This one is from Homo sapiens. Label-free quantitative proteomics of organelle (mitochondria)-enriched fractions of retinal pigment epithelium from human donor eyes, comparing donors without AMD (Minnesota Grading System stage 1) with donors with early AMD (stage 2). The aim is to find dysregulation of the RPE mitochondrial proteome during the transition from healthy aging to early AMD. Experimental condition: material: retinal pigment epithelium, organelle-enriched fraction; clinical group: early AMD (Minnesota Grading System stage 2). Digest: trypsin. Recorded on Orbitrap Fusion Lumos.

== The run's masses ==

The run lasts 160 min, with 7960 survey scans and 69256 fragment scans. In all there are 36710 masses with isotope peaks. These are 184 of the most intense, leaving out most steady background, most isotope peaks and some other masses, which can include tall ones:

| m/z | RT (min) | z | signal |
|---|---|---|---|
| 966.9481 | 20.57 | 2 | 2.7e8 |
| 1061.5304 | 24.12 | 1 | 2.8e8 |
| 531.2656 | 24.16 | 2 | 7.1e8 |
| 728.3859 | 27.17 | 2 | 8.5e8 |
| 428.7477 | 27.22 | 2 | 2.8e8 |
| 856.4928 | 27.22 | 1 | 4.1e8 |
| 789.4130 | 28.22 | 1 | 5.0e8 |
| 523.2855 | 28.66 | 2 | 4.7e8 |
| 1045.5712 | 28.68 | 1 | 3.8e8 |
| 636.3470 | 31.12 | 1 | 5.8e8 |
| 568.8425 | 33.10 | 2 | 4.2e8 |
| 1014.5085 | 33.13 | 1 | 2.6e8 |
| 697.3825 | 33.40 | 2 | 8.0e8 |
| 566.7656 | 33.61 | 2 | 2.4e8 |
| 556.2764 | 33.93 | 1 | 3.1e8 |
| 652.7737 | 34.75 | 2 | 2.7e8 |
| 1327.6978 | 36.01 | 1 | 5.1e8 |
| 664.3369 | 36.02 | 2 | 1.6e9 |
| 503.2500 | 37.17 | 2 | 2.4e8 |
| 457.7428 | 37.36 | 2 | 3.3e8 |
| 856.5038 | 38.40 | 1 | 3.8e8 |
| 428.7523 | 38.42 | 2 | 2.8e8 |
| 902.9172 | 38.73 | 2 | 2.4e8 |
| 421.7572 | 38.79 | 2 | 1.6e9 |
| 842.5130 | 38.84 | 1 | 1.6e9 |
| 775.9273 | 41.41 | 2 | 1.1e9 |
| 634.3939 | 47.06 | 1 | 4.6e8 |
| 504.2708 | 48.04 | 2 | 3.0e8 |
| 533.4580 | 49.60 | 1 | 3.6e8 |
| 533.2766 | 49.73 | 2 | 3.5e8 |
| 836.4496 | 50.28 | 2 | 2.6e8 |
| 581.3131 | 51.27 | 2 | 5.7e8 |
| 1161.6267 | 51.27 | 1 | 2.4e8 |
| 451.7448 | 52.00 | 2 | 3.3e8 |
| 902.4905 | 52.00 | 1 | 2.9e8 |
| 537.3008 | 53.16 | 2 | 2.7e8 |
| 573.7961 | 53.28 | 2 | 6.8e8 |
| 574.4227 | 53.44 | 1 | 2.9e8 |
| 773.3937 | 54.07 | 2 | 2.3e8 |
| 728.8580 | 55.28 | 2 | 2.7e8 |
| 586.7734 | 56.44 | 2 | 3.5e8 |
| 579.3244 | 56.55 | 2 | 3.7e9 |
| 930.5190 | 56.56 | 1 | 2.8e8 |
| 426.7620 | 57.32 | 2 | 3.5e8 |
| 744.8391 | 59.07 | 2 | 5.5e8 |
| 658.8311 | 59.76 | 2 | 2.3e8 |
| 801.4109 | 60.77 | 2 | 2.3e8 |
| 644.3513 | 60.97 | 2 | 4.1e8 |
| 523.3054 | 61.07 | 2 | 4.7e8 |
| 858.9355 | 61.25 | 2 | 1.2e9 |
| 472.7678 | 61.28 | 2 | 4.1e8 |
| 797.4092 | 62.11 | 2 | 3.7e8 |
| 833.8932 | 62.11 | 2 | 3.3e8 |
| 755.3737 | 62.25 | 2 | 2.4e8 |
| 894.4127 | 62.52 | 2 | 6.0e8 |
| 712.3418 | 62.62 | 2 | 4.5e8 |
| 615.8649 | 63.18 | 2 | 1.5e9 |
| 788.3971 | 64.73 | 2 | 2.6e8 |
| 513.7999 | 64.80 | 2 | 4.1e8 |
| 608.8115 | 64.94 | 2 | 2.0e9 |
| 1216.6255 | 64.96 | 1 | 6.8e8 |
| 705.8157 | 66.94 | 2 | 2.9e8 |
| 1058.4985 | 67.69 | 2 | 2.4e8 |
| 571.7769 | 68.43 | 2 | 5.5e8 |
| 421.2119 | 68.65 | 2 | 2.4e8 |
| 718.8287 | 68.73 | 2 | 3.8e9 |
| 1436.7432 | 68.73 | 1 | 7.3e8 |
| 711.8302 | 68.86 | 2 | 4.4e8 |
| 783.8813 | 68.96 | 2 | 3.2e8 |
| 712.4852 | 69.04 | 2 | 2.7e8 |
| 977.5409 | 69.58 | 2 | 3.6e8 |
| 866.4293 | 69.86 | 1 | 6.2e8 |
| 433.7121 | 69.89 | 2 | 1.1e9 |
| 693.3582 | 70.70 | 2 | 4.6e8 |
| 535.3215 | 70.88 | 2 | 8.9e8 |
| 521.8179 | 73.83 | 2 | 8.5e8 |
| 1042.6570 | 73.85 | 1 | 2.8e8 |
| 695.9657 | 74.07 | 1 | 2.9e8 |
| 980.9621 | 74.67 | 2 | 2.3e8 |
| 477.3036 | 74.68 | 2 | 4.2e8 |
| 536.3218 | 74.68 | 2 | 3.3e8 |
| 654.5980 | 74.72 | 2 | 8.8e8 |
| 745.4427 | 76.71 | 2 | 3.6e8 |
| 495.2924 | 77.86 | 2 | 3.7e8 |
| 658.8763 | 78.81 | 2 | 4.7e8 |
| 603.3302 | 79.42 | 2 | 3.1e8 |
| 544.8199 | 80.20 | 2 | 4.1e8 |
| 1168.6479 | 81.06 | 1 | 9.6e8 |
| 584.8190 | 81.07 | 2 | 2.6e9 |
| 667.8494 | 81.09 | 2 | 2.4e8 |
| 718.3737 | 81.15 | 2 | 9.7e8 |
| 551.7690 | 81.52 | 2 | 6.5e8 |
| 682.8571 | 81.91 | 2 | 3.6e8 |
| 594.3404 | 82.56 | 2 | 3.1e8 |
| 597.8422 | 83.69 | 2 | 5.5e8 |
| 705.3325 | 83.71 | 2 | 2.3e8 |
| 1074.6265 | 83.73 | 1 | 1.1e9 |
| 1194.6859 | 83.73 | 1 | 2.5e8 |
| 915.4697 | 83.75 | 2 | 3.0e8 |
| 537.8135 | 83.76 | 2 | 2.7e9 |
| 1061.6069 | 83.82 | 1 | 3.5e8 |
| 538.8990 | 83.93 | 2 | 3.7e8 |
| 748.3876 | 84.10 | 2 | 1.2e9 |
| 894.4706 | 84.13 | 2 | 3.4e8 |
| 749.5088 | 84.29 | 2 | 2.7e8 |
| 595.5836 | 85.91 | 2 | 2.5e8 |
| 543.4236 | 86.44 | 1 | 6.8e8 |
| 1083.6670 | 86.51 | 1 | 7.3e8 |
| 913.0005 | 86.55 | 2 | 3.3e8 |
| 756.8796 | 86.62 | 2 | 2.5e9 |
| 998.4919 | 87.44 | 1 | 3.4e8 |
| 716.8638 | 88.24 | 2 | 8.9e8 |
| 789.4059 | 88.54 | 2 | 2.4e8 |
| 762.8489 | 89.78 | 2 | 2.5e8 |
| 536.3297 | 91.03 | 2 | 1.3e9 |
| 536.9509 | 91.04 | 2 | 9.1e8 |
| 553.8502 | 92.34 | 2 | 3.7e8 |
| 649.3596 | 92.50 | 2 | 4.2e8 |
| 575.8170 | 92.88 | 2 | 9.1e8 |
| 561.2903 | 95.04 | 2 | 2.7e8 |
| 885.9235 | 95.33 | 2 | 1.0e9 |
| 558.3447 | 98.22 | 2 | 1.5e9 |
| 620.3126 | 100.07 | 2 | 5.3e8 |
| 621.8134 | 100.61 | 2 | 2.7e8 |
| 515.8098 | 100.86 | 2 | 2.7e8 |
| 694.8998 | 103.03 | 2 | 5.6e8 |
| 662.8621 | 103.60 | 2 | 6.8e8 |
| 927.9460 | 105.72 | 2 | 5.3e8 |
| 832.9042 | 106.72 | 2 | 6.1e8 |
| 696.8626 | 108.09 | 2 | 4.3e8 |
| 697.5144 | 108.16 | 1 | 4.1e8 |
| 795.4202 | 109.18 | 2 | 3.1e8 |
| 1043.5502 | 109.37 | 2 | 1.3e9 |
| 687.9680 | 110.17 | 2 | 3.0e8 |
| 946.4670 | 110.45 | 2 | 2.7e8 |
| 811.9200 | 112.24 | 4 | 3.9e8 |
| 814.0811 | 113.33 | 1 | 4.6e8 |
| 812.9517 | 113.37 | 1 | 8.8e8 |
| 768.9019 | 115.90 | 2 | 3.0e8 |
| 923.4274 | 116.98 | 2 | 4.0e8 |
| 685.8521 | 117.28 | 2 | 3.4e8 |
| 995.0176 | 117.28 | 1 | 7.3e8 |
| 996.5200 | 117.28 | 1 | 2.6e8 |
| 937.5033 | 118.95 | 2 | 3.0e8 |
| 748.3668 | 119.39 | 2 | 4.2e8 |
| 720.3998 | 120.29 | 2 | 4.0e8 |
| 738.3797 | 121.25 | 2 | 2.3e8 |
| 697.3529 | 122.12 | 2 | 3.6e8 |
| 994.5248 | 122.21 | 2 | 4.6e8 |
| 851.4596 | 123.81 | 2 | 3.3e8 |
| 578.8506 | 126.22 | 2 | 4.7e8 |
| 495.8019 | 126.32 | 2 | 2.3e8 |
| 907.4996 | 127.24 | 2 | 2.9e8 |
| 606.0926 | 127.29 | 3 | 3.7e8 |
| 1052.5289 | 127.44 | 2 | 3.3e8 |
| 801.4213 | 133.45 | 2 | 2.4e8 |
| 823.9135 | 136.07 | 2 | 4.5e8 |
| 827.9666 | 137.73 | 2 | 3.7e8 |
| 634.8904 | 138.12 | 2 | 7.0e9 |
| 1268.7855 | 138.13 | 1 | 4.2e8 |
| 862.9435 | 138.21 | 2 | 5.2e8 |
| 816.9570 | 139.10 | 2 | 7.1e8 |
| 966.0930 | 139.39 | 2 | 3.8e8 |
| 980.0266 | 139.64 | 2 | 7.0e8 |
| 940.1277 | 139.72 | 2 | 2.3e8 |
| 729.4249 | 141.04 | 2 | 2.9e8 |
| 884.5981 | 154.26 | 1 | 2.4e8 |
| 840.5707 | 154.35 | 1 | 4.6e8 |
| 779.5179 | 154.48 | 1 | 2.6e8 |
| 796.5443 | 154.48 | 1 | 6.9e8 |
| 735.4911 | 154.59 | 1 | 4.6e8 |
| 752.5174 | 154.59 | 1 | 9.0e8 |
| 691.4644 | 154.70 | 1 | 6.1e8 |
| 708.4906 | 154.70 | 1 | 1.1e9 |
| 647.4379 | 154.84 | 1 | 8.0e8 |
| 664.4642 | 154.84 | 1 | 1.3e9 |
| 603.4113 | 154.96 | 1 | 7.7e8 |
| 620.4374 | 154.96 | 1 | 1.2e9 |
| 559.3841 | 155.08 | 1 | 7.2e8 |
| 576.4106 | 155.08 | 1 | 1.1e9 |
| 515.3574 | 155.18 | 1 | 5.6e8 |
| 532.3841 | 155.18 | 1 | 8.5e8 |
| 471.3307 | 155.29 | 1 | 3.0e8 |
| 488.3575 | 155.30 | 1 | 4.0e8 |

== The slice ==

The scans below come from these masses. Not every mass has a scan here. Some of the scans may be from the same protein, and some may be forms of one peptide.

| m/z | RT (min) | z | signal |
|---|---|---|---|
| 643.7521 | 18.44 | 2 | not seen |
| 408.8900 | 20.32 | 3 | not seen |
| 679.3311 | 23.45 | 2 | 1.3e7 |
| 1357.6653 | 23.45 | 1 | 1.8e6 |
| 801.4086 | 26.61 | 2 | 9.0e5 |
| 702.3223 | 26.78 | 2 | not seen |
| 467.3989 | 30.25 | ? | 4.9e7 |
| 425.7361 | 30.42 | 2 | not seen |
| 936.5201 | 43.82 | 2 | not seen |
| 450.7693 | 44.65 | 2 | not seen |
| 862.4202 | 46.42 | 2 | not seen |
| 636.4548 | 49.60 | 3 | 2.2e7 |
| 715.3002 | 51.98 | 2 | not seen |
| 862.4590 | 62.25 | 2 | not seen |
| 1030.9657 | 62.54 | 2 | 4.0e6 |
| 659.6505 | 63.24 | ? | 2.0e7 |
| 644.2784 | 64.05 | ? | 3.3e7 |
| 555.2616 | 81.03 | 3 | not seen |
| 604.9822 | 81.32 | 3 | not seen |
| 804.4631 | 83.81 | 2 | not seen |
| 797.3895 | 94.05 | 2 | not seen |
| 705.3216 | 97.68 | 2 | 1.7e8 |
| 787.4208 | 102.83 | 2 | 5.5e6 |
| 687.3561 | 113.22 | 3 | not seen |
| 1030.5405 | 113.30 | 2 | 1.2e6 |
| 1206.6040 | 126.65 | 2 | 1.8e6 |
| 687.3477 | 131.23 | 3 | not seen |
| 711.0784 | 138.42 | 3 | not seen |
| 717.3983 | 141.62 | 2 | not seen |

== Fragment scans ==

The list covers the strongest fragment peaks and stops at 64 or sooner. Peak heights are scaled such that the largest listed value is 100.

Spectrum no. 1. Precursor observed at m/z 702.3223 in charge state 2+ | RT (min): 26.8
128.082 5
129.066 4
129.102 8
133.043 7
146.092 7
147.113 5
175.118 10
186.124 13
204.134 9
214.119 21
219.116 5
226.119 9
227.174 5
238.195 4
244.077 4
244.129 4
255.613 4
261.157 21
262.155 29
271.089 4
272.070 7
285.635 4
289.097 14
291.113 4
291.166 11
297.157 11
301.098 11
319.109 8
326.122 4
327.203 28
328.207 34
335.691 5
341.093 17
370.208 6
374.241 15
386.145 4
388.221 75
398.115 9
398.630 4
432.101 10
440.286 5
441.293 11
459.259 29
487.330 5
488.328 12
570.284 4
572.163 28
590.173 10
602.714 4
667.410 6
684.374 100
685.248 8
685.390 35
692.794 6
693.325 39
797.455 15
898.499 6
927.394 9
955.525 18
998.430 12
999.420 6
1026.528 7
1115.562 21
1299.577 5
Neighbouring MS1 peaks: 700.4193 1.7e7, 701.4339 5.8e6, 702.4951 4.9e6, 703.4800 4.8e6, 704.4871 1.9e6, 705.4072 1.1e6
Annotation: 147.113 y1+ +K, 204.134 y2+ +G, 291.166 y3+ +S, 388.221 y4+ +P, 459.259 y5+ +A, 684.374 y7+ +PQ, 797.455 y8+ +L, 898.499 y9+ +T, 955.525 y10+ +G, 1115.562 y11+ +C(cam), 289.097 b2+ +QC(cam), 129.102 y1-H2O+, 186.124 y2-H2O+, 370.208 y4-H2O+, 570.284 y6-NH3+, 271.089 b2-H2O+, 272.070 b2-NH3+, 432.101 b3-NH3+, 590.173 b5-NH3+, 927.394 b8-H2O+, 998.430 b9-H2O+, 999.420 b9-NH3+, 693.325 p-H2O++, 226.119 int PQ, 297.157 int PQA, 301.098 int C(cam)GT-H2O, 319.109 int C(cam)GT, 133.043 C(cam) immonium
ID: QC(cam)C(cam)GTLPQAPSGK (prob. 99%)

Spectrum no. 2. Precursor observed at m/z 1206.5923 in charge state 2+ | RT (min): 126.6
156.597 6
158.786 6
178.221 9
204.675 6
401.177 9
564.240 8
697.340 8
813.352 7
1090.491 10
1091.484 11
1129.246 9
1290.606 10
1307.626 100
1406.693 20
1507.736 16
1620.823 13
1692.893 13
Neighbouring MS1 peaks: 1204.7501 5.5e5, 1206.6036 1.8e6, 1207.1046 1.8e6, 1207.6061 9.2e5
Annotation: 1307.626 y11+, 1406.693 y12+ +V, 1507.736 y13+ +T, 1620.823 y14+ +L, 1290.606 y11-NH3+
ID: GSQ(deam)QYRALTVPELTQQMFDAK (prob. 25%); alternatively GSQQ(deam)YRALTVPELTQQMFDAK (prob. 25%); alternatively GSQQYRALTVPELTQQMFDAK via the M+1 peak (prob. 10%); alternatively none of these (prob. 40%)

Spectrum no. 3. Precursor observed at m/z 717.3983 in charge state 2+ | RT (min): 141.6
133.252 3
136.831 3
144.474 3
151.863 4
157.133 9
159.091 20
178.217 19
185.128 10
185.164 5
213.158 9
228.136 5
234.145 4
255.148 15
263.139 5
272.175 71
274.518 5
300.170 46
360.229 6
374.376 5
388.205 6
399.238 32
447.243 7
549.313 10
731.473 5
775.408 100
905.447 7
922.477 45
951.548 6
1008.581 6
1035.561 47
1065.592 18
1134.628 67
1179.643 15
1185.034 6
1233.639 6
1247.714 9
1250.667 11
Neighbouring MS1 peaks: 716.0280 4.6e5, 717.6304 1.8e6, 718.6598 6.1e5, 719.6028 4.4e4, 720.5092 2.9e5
Annotation: 549.313 y5+, 775.408 y7+ +PE, 388.205 y7++, 922.477 y8+ +F, 1035.561 y9+ +L, 1134.628 y10+ +V, 1247.714 y11+ +I, 300.170 b2+ +WI, 399.238 b3+ +V, 905.447 y8-NH3+, 272.175 a2+, 185.164 int IV-CO, 213.158 int IV, 360.229 int VLF, 159.091 W immonium
ID: WIVLFPEGGFLR (prob. 99%)

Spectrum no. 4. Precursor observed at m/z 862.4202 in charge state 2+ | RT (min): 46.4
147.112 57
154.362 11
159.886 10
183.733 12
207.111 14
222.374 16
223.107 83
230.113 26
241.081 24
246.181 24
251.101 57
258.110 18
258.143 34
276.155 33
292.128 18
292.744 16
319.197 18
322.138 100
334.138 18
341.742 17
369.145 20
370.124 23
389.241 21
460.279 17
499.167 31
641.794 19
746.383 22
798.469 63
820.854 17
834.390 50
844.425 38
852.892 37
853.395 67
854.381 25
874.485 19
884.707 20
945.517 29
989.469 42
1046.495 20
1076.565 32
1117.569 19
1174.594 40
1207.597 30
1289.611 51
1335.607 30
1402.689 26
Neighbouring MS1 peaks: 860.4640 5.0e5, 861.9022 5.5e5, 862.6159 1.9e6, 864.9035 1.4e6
Annotation: 147.112 y1+ +K, 276.155 y2+ +E, 389.241 y3+ +L, 460.279 y4+ +A, 989.469 y9+, 1117.569 y10+ +K, 1174.594 y11+ +G, 1289.611 y12+ +D, 1402.689 y13+ +L, 251.101 b2+ +SY, 322.138 b3+ +A, 1335.607 b13+, 258.143 y2-H2O+, 1046.495 b10-H2O+, 223.107 a2+
ID: SYALDGKEEAEAALEK (prob. 99%)

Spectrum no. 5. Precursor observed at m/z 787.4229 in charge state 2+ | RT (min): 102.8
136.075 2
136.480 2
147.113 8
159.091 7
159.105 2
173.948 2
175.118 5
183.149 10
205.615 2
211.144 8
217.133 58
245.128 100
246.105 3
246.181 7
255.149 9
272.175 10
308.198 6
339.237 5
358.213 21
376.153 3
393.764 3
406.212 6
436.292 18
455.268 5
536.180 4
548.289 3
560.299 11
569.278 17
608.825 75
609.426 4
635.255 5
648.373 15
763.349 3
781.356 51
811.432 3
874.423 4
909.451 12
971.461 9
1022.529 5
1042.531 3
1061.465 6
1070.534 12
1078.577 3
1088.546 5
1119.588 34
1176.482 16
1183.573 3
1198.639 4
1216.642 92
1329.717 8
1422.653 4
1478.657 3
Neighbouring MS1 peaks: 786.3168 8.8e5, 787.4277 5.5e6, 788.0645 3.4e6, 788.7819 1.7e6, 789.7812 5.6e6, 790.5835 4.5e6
Annotation: 147.113 y1+ +K, 246.181 y2+ +V, 406.212 y3+ +C(cam), 569.278 y4+ +Y, 781.356 y6+ +PD, 909.451 y7+ +K, 1022.529 y8+ +L, 1119.588 y9+ +P, 560.299 y9++, 1216.642 y10+ +P, 608.825 y10++, 1329.717 y11+ +L, 245.128 b2+ +PF, 358.213 b3+ +L, 455.268 b4+ +P, 763.349 y6-H2O+, 1198.639 y10-H2O+, 217.133 a2+, 183.149 int LP-CO, 211.144 int LP, 308.198 int LPP, 339.237 int PLK, 376.153 int PDY, 436.292 int PPLK, 536.180 int PDYC(cam), 648.373 int PPLKPD, 136.075 Y immonium
ID: PFLPPLKPDYC(cam)VK (prob. 99%)

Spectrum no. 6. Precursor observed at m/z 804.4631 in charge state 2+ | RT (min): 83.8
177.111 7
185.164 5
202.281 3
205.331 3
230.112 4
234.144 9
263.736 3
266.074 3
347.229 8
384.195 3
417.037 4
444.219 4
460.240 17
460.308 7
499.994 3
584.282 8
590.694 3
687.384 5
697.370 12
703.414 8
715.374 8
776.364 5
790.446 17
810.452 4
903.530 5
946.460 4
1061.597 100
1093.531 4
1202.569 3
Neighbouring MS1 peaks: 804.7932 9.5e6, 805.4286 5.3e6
Annotation: 234.144 y2+ +SK, 347.229 y3+ +L, 460.308 y4+ +I, 790.446 b8+, 903.530 b9+ +L, 687.384 b13++
ID: ARGPLTPPLDEILSK via the M+1 peak (prob. 55%); alternatively none of these (prob. 45%)

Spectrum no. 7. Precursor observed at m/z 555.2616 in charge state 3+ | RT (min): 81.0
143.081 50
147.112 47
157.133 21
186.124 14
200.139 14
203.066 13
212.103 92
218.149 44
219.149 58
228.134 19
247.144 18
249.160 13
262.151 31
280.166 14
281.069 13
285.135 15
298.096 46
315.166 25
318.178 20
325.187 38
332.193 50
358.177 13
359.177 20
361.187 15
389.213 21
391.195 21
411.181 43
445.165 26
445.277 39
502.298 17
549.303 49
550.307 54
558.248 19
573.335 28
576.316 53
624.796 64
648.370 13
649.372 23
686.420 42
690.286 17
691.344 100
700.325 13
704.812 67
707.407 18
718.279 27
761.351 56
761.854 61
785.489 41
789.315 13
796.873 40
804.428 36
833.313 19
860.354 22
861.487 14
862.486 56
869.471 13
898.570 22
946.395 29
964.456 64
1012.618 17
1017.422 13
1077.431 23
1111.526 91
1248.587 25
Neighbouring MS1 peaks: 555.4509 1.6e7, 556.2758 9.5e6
Annotation: 147.112 y1+ +K, 218.149 y2+ +A, 332.193 y3+ +N, 445.277 y4+ +L, 576.316 y5+ +M, 691.344 y6+ +D, 804.428 y7+ +I, 964.456 y8+ +C(cam), 1111.526 y9+ +F, 1248.587 y10+ +H, 624.796 y10++, 704.812 y11++ +C(cam), 761.351 y12++ +L, 796.873 y13++ +A, 143.081 b2+ +AA, 700.325 b6+, 860.354 b7+ +C(cam), 200.139 y2-H2O+, 315.166 y3-NH3+, 228.134 int LN, 285.135 int HF, 298.096 int C(cam)H, 359.177 int MLN, 411.181 int LC(cam)H, 445.165 int C(cam)HF, 558.248 int LC(cam)HF, 761.854 y12++ 13C
ID: AALC(cam)HFC(cam)IDMLNAK (prob. 99%)
Probable co-eluting peptide: FVNVVPTFGK (2+, m/z 554.31): 247.144 b2+, 361.187 b3+, 549.303 y5+, 648.370 y6+, 861.487 y8+

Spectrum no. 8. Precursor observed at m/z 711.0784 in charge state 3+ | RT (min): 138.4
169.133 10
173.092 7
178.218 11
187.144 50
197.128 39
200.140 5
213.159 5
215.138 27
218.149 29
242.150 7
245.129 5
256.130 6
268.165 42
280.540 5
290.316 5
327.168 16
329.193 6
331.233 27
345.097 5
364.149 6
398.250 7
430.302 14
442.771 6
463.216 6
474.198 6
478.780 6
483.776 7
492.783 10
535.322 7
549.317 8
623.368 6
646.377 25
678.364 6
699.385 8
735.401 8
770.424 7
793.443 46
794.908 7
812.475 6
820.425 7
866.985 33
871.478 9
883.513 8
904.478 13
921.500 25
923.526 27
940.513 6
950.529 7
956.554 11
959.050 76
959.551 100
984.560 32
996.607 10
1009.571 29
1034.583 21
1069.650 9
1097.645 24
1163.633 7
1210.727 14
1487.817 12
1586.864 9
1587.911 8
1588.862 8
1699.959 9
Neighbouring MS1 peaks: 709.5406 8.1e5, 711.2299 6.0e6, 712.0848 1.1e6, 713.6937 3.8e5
Annotation: 218.149 y2+ +AK, 331.233 y3+ +L, 430.302 y4+ +V, 646.377 y6+ +SE, 793.443 y7+ +F, 921.500 y8+ +Q, 1034.583 y9+ +L, 866.985 y15++, 923.526 y16++ +L, 959.050 y17++ +A, 1009.571 y18++ +T, 215.138 b2+ +LT, 984.560 b9+, 492.783 b9++, 1097.645 b10+ +L, 1210.727 b11+ +L, 200.140 y2-H2O+, 904.478 y8-NH3+, 950.529 y17-NH3++, 197.128 b2-H2O+, 268.165 b3-H2O+, 483.776 b9-H2O++, 187.144 a2+, 1069.650 a10+, 173.092 int TA, 213.159 int VL, 242.150 int LQ, 364.149 int FSE, 398.250 int ALGR, 463.216 int FSEV, 959.551 y17++ 13C
ID: LTALGRPQFLLQFSEVLAK (prob. 99%)

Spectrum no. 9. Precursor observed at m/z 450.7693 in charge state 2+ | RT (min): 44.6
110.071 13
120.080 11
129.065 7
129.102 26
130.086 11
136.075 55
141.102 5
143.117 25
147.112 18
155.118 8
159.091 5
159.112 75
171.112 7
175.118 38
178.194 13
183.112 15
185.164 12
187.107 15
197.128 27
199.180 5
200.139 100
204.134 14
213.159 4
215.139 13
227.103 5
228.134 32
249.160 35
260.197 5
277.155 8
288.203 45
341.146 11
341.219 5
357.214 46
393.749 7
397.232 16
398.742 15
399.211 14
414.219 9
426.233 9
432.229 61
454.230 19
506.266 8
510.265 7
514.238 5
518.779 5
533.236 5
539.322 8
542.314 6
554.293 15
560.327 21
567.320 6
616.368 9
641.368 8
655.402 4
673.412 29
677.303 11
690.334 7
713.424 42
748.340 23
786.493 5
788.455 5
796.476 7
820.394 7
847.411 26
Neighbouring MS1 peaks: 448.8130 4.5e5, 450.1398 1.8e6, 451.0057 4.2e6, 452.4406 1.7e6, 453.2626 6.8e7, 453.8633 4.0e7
Annotation: 147.112 y1+ +K, 204.134 y2+ +G, 432.229 y4+ +PM, 560.327 y5+ +K, 673.412 y6+ +L, 786.493 y7+ +L, 393.749 y7++, 228.134 b2+ +NL, 341.219 b3+ +L, 129.102 y1-H2O+, 130.086 y1-NH3+, 187.107 y2-NH3+, 414.219 y4-H2O+, 200.139 a2+
ID: NLLKPMGK (prob. 99%)

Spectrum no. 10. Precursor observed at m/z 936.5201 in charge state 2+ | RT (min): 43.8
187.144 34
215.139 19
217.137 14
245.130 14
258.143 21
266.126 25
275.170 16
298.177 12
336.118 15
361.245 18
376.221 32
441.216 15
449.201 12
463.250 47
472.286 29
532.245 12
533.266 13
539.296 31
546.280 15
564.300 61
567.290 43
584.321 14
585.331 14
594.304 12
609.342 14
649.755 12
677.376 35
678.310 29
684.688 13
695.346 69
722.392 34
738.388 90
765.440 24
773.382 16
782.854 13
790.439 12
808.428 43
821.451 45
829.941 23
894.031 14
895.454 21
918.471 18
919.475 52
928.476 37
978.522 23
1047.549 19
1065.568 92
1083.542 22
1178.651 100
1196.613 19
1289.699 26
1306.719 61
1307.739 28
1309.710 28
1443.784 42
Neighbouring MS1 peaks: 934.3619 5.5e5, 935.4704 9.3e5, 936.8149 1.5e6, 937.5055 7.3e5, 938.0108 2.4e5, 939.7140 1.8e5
Annotation: -
ID: unassigned
Part of the spectrum fits: TISQHQISTSIITSTQK (2+, m/z 937.00): 215.139 b2+, 275.170 y2+, 376.221 y3+, 463.250 y4+, 564.300 y5+, 567.290 b5+, 695.346 b6+, 808.428 b7+, 1083.542 b10+, 1306.719 y12+, 1309.710 b12+, 1443.784 y13+

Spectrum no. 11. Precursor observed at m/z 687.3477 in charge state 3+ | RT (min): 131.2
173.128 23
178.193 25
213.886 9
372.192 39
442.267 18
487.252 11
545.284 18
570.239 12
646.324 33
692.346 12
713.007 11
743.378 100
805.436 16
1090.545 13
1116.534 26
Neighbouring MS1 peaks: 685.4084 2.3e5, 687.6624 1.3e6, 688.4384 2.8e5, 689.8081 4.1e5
Annotation: -
ID: unknown

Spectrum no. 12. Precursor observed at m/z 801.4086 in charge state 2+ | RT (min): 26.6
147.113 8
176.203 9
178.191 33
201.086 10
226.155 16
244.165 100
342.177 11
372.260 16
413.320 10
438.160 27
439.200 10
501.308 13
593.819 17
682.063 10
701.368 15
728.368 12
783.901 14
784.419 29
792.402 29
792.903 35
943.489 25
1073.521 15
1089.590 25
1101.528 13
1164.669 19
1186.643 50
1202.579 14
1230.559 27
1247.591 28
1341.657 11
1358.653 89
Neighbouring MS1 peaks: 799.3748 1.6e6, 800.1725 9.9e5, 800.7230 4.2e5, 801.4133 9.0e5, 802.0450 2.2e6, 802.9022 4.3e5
Annotation: 147.113 y1+ +K, 244.165 y2+ +P, 372.260 y3+ +K, 1089.590 y9+, 1186.643 y10+ +P, 593.819 y10++, 701.368 y12++ +TN, 201.086 b2+ +EA, 1230.559 b11+, 1358.653 b12+ +K, 226.155 y2-H2O+, 792.402 p-H2O++, 792.903 p-NH3++
ID: EATNPPVIQEEKPK + a sodium ion in place of a proton (+21.982 Da) (site open) (prob. 90%)

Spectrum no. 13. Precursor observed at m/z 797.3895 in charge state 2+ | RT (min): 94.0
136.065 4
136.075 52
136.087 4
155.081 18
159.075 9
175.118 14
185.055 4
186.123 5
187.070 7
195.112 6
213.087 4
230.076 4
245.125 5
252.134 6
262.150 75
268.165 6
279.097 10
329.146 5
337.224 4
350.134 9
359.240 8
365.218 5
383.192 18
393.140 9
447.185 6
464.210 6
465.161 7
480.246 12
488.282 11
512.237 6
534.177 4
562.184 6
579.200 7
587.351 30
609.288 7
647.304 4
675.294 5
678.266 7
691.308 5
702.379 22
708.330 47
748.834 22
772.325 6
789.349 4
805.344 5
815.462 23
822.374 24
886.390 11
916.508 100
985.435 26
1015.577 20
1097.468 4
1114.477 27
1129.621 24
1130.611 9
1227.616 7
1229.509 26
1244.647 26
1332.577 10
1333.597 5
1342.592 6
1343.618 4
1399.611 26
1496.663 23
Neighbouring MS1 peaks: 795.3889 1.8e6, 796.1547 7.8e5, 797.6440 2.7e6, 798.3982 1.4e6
Annotation: 175.118 y1+ +R, 359.240 y3+ +LA, 488.282 y4+ +E, 587.351 y5+ +V, 702.379 y6+ +D, 815.462 y7+ +L, 916.508 y8+ +T, 1015.577 y9+ +V, 1129.621 y10+ +N, 1244.647 y11+ +D, 187.070 b2+ +DA, 350.134 b3+ +Y, 465.161 b4+ +D, 579.200 b5+ +N, 678.266 b6+ +V, 1227.616 y11-NH3+, 159.075 a2+, 230.076 int DN, 279.097 int YD, 329.146 int DNV, 393.140 int YDN, 136.075 Y immonium
ID: DAYDNVTLDVELAR (prob. 99%)

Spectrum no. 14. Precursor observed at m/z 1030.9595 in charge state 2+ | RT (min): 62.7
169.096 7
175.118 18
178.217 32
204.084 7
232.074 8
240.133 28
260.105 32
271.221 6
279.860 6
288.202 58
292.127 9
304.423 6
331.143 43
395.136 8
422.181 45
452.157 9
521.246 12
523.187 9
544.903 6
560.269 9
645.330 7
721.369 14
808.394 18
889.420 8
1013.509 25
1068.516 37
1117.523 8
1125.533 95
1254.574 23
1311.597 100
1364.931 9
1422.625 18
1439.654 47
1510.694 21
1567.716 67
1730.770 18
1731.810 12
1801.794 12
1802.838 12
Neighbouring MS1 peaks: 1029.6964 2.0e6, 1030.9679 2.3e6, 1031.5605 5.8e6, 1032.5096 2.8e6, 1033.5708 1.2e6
Annotation: 175.118 y1+ +R, 422.181 y3+ +SC(cam), 521.246 y4+ +V, 721.369 y6+ +SL, 808.394 y7+ +S, 1068.516 y9+ +PY, 1125.533 y10+ +G, 1254.574 y11+ +E, 1311.597 y12+ +G, 1439.654 y13+ +Q, 1510.694 y14+ +A, 1567.716 y15+ +G, 1730.770 y16+ +Y, 1801.794 y17+ +A, 260.105 b2+ +VC(cam), 331.143 b3+ +A, 1422.625 y13-NH3+, 232.074 int C(cam)A, 292.127 int AYG, 395.136 int C(cam)AY, 452.157 int C(cam)AYG
ID: VC(cam)AYGAQGEGPYSSLVSC(cam)R (prob. 99%)

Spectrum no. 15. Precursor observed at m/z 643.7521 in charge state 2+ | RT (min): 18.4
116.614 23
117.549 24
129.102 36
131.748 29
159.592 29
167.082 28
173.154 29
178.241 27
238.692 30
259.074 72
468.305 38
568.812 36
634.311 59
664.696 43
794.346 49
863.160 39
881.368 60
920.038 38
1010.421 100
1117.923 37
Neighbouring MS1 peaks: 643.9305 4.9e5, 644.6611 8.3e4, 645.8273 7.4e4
Annotation: 634.311 y6+, 794.346 y7+ +C(cam), 881.368 y8+ +S, 1010.421 y9+ +E, 259.074 b2-H2O+
ID: EM(ox)ESC(cam)TSAAER (prob. 90%)

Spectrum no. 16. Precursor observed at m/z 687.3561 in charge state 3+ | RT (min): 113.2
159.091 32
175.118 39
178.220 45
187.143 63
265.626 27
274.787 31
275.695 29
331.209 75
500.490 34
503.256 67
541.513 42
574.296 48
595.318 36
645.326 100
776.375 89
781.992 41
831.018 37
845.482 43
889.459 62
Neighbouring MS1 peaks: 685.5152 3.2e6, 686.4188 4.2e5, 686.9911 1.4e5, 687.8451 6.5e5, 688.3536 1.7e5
Annotation: 175.118 y1+ +R, 331.209 y3+ +GV, 503.256 y5+ +GD, 574.296 y6+ +A, 645.326 y7+ +A, 776.375 y8+ +M, 889.459 y9+ +L
ID: ALLVTNTLGC(cam)GALMAAGDGVR (prob. 90%)

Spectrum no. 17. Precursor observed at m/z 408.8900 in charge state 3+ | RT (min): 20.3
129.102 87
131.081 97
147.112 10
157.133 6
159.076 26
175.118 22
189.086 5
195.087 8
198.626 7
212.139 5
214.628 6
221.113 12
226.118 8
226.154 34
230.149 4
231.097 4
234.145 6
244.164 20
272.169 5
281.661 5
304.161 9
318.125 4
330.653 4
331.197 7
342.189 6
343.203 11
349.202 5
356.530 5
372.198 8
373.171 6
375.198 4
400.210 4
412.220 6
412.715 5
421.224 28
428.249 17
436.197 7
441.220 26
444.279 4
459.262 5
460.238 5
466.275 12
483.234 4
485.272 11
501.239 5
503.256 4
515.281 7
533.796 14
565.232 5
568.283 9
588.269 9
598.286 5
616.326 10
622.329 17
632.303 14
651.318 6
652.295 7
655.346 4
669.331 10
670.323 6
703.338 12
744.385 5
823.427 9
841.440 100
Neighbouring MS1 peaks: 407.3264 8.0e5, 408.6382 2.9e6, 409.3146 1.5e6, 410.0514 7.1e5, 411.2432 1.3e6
Annotation: 147.112 y1+ +K, 244.164 y2+ +P, 331.197 y3+ +S, 428.249 y4+ +P, 214.628 y4++, 515.281 y5+ +S, 616.326 y6+ +T, 744.385 y7+ +Q, 841.440 y8+ +P, 421.224 y8++, 485.272 y9++ +K, 533.796 y10++ +P, 159.076 b2+ +SA, 129.102 y1-H2O+, 226.154 y2-H2O+, 823.427 y8-H2O+, 412.220 y8-H2O++, 412.715 y8-NH3++, 131.081 a2+, 189.086 int TS, 226.118 int PQ, 373.171 int TSPS
ID: SAPKPQTSPSPK (prob. 99%)

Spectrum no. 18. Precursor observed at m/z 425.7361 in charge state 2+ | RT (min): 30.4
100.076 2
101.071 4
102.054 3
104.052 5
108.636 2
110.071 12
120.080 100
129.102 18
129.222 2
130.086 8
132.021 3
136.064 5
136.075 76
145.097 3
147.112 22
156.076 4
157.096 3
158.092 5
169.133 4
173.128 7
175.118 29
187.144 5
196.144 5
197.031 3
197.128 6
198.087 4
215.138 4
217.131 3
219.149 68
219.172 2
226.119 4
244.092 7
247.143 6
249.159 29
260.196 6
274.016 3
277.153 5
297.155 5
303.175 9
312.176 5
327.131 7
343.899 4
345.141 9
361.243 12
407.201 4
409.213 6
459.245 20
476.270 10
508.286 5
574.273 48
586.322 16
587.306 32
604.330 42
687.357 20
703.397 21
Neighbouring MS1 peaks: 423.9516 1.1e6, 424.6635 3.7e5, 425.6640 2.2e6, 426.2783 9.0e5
Annotation: 147.112 y1+ +K, 260.196 y2+ +L, 361.243 y3+ +T, 476.270 y4+ +D, 604.330 y5+ +Q, 703.397 y6+ +V, 247.143 b2+ +FV, 129.102 y1-H2O+, 130.086 y1-NH3+, 459.245 y4-NH3+, 586.322 y5-H2O+, 587.306 y5-NH3+, 219.149 a2+, 187.144 int TL-CO, 197.128 int TL-H2O, 215.138 int TL, 244.092 int QD, 327.131 int QDT-H2O, 345.141 int QDT, 101.071 Q immonium, 120.080 F immonium
ID: FVQDTLK (prob. 99%)

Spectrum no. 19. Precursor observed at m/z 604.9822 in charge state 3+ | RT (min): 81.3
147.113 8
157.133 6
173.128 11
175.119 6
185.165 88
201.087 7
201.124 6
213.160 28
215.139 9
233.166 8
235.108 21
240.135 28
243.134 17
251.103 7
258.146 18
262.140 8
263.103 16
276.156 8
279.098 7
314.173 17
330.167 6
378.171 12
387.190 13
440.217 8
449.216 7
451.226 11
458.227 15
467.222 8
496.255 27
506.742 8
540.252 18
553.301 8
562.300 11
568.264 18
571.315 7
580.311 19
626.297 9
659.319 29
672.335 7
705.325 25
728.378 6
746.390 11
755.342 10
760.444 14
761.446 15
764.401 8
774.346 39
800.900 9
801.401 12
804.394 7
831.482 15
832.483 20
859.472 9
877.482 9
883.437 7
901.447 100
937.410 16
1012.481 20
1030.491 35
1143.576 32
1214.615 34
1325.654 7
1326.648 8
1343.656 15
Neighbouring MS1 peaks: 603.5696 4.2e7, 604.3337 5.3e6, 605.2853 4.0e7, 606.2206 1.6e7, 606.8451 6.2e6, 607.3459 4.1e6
Annotation: 147.113 y1+ +K, 276.156 y2+ +E, 568.264 y4+ +YE, 705.325 y5+ +H, 804.394 y6+ +V, 901.447 y7+ +P, 451.226 y7++, 1030.491 y8+ +E, 1143.576 y9+ +L, 1214.615 y10+ +A, 1343.656 y11+ +E, 672.335 y11++, 800.900 y14++ +GSL, 213.160 b2+ +VL, 258.146 y2-H2O+, 387.190 y3-H2O+, 883.437 y7-H2O+, 1012.481 y8-H2O+, 506.742 y8-H2O++, 1325.654 y11-H2O+, 185.165 a2+, 173.128 int SL-CO, 201.087 int EA, 201.124 int SL, 314.173 int LEA, 626.297 int PVHYE, 755.342 int PVHYEE, 801.401 y14++ 13C, 1326.648 y11-H2O+ 13C
ID: VLGSLEALEPVHYEEK (prob. 99%)
Probable co-eluting peptide: ELSHLPSLYDYSAYR (3+, m/z 605.30): 175.119 y1+, 243.134 b2+, 330.167 b3+, 496.255 y4+, 580.311 b5+, 659.319 y5+, 764.401 b7+, 774.346 y6+, 877.482 b8+, 937.410 y7+

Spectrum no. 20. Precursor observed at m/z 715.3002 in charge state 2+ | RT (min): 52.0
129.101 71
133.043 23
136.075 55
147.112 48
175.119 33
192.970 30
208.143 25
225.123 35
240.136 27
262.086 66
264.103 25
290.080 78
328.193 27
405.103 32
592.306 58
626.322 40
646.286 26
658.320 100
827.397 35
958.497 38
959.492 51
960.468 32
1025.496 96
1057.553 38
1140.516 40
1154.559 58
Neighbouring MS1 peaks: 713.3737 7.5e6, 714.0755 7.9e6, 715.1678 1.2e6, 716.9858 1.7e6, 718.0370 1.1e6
Annotation: 147.112 y1+ +K, 827.397 y7+, 1025.496 y9+ +PT, 1140.516 y10+ +D, 290.080 b2+ +C(cam)E, 405.103 b3+ +D, 129.101 y1-H2O+, 133.043 a1+, 262.086 a2+, 136.075 Y immonium
ID: C(cam)EDPTSYMEVAK (prob. 90%)

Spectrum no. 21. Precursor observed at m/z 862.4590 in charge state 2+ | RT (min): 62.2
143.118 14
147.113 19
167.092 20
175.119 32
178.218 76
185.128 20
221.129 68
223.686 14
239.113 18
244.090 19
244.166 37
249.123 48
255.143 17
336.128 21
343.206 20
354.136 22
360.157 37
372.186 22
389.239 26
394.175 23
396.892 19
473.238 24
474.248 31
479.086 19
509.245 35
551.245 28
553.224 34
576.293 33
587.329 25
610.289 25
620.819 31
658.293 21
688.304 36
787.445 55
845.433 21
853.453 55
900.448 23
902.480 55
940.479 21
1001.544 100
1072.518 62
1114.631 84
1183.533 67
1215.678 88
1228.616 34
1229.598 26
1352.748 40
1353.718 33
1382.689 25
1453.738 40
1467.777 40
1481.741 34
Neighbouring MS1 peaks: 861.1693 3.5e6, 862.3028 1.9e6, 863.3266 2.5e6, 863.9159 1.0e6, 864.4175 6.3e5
Annotation: 175.119 y1+ +R, 343.206 y3+ +AP, 474.248 y4+ +M, 587.329 y5+ +L, 787.445 y7+ +TV, 902.480 y8+ +D, 1001.544 y9+ +V, 1114.631 y10+ +I, 1215.678 y11+ +T, 1352.748 y12+ +H, 1467.777 y13+ +D, 372.186 b3+ +KQD, 509.245 b4+ +H, 610.289 b5+ +T, 255.143 y2-NH3+, 853.453 p-H2O++
ID: KQDHTIVDTVLMAPR (prob. 99%)

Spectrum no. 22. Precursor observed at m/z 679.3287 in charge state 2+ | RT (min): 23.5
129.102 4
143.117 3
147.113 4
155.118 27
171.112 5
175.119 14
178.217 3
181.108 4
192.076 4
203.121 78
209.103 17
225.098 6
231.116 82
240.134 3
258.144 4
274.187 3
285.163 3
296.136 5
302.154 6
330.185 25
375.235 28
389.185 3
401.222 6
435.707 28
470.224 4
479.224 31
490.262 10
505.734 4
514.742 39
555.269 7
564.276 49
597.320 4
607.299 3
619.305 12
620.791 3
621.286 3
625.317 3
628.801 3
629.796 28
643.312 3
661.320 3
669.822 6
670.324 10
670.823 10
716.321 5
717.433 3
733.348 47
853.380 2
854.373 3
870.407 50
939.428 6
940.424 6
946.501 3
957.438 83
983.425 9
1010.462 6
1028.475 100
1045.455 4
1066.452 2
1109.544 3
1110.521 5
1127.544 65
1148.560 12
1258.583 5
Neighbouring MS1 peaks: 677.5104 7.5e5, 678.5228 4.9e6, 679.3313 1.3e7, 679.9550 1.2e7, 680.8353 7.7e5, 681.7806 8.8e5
Annotation: 175.119 y1+ +R, 274.187 y2+ +V, 375.235 y3+ +T, 490.262 y4+ +D, 619.305 y5+ +E, 733.348 y6+ +N, 870.407 y7+ +H, 435.707 y7++, 957.438 y8+ +S, 479.224 y8++, 1028.475 y9+ +A, 514.742 y9++, 1127.544 y10+ +V, 564.276 y10++, 1258.583 y11+ +M, 629.796 y11++, 231.116 b2+ +VM, 330.185 b3+ +V, 401.222 b4+ +A, 625.317 b6+ +SH, 983.425 b9+ +NED, 716.321 y6-NH3+, 853.380 y7-NH3+, 939.428 y8-H2O+, 1010.462 y9-H2O+, 505.734 y9-H2O++, 1109.544 y10-H2O+, 1110.521 y10-NH3+, 555.269 y10-H2O++, 620.791 y11-H2O++, 621.286 y11-NH3++, 607.299 b6-H2O+, 203.121 a2+, 597.320 a6+, 670.324 p-H2O++, 670.823 p-NH3++, 143.117 int VA-CO, 171.112 int VA, 225.098 int SH, 240.134 int VAS-H2O, 258.144 int VAS, 296.136 int ASH, 302.154 int MVA, 389.185 int MVAS, 940.424 y8-H2O+ 13C
ID: VMVASHNEDTVR (prob. 99%)

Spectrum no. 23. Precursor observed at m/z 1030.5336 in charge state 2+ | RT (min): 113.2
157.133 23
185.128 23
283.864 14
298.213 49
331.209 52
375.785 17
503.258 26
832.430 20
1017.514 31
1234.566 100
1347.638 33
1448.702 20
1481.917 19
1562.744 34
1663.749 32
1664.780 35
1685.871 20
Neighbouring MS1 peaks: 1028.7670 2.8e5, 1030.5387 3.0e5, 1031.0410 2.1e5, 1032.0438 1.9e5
Annotation: 331.209 y3+ +GVR, 503.258 y5+ +GD, 1017.514 y11+, 1234.566 y13+ +GC(cam), 1347.638 y14+ +L, 1448.702 y15+ +T, 1562.744 y16+ +N, 185.128 b2+ +AL, 298.213 b3+ +L, 157.133 a2+
ID: ALLVTNTLGC(cam)GALMAAGDGVR (prob. 90%)

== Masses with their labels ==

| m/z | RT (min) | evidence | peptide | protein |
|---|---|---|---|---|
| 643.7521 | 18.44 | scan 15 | EM(ox)ESC(cam)TSAAER | PRODH |
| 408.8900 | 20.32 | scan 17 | SAPKPQTSPSPK | CAP1 |
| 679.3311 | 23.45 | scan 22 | VMVASHNEDTVR | PRODH |
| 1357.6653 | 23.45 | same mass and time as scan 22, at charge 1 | VMVASHNEDTVR | PRODH |
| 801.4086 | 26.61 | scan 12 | EATNPPVIQEEKPK with a sodium ion in place of a proton (+21.982 Da); the site is not settled | PDIA3 |
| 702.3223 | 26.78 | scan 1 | QC(cam)C(cam)GTLPQAPSGK | SLC30A1 |
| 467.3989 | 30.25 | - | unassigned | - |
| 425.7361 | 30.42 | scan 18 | FVQDTLK | TRAPPC3 |
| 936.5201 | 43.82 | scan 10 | unassigned | - |
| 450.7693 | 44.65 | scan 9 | NLLKPMGK | VAT1 |
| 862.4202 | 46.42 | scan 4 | SYALDGKEEAEAALEK | RMDN3 |
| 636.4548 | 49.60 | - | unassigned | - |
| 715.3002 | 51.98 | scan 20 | C(cam)EDPTSYMEVAK | SLC30A1 |
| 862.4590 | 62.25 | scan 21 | KQDHTIVDTVLMAPR | ITGB4 |
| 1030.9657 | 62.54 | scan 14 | VC(cam)AYGAQGEGPYSSLVSC(cam)R | ITGB4 |
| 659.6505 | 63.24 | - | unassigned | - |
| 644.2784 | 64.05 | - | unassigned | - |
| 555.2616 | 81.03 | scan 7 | AALC(cam)HFC(cam)IDMLNAK | NAPA |
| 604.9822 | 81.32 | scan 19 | VLGSLEALEPVHYEEK | MAOB |
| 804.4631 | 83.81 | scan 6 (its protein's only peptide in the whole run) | ARGPLTPPLDEILSK via the M+1 peak (uncertain) | EMILIN3, if the peptide is right (rests on one peptide) |
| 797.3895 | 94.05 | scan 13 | DAYDNVTLDVELAR | PRODH |
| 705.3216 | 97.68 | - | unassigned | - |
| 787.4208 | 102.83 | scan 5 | PFLPPLKPDYC(cam)VK | RDH10 |
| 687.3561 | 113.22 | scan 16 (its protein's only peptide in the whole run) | ALLVTNTLGC(cam)GALMAAGDGVR | MPV17L2 (rests on one peptide) |
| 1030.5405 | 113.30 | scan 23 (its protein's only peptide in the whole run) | ALLVTNTLGC(cam)GALMAAGDGVR | MPV17L2 (rests on one peptide) |
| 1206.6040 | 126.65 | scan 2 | GSQ(deam)QYRALTVPELTQQMFDAK (only a guess) | TUBB4B (or a close relative), if the peptide is right |
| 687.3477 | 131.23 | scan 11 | unassigned | - |
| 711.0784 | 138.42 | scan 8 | LTALGRPQFLLQFSEVLAK | PRODH |
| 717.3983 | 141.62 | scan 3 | WIVLFPEGGFLR | LPGAT1 |

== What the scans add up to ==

- Scans 1 and 20: 2 peptides of Proton-coupled zinc antiporter SLC30A1 (SLC30A1, Q9Y6M5). These scans cover residues 390-401 and 445-457 of its 507 residues.
- Scans 8, 13, 15 and 22: 4 peptides of Proline dehydrogenase 1, mitochondrial (PRODH, O43272). These scans cover residues 159-169, 235-253, 418-431 and 493-504 of its 600 residues.
- Scans 14 and 21: 2 peptides of Integrin beta-4 (ITGB4, P16144). These scans cover residues 878-892 and 1196-1214 of its 1822 residues.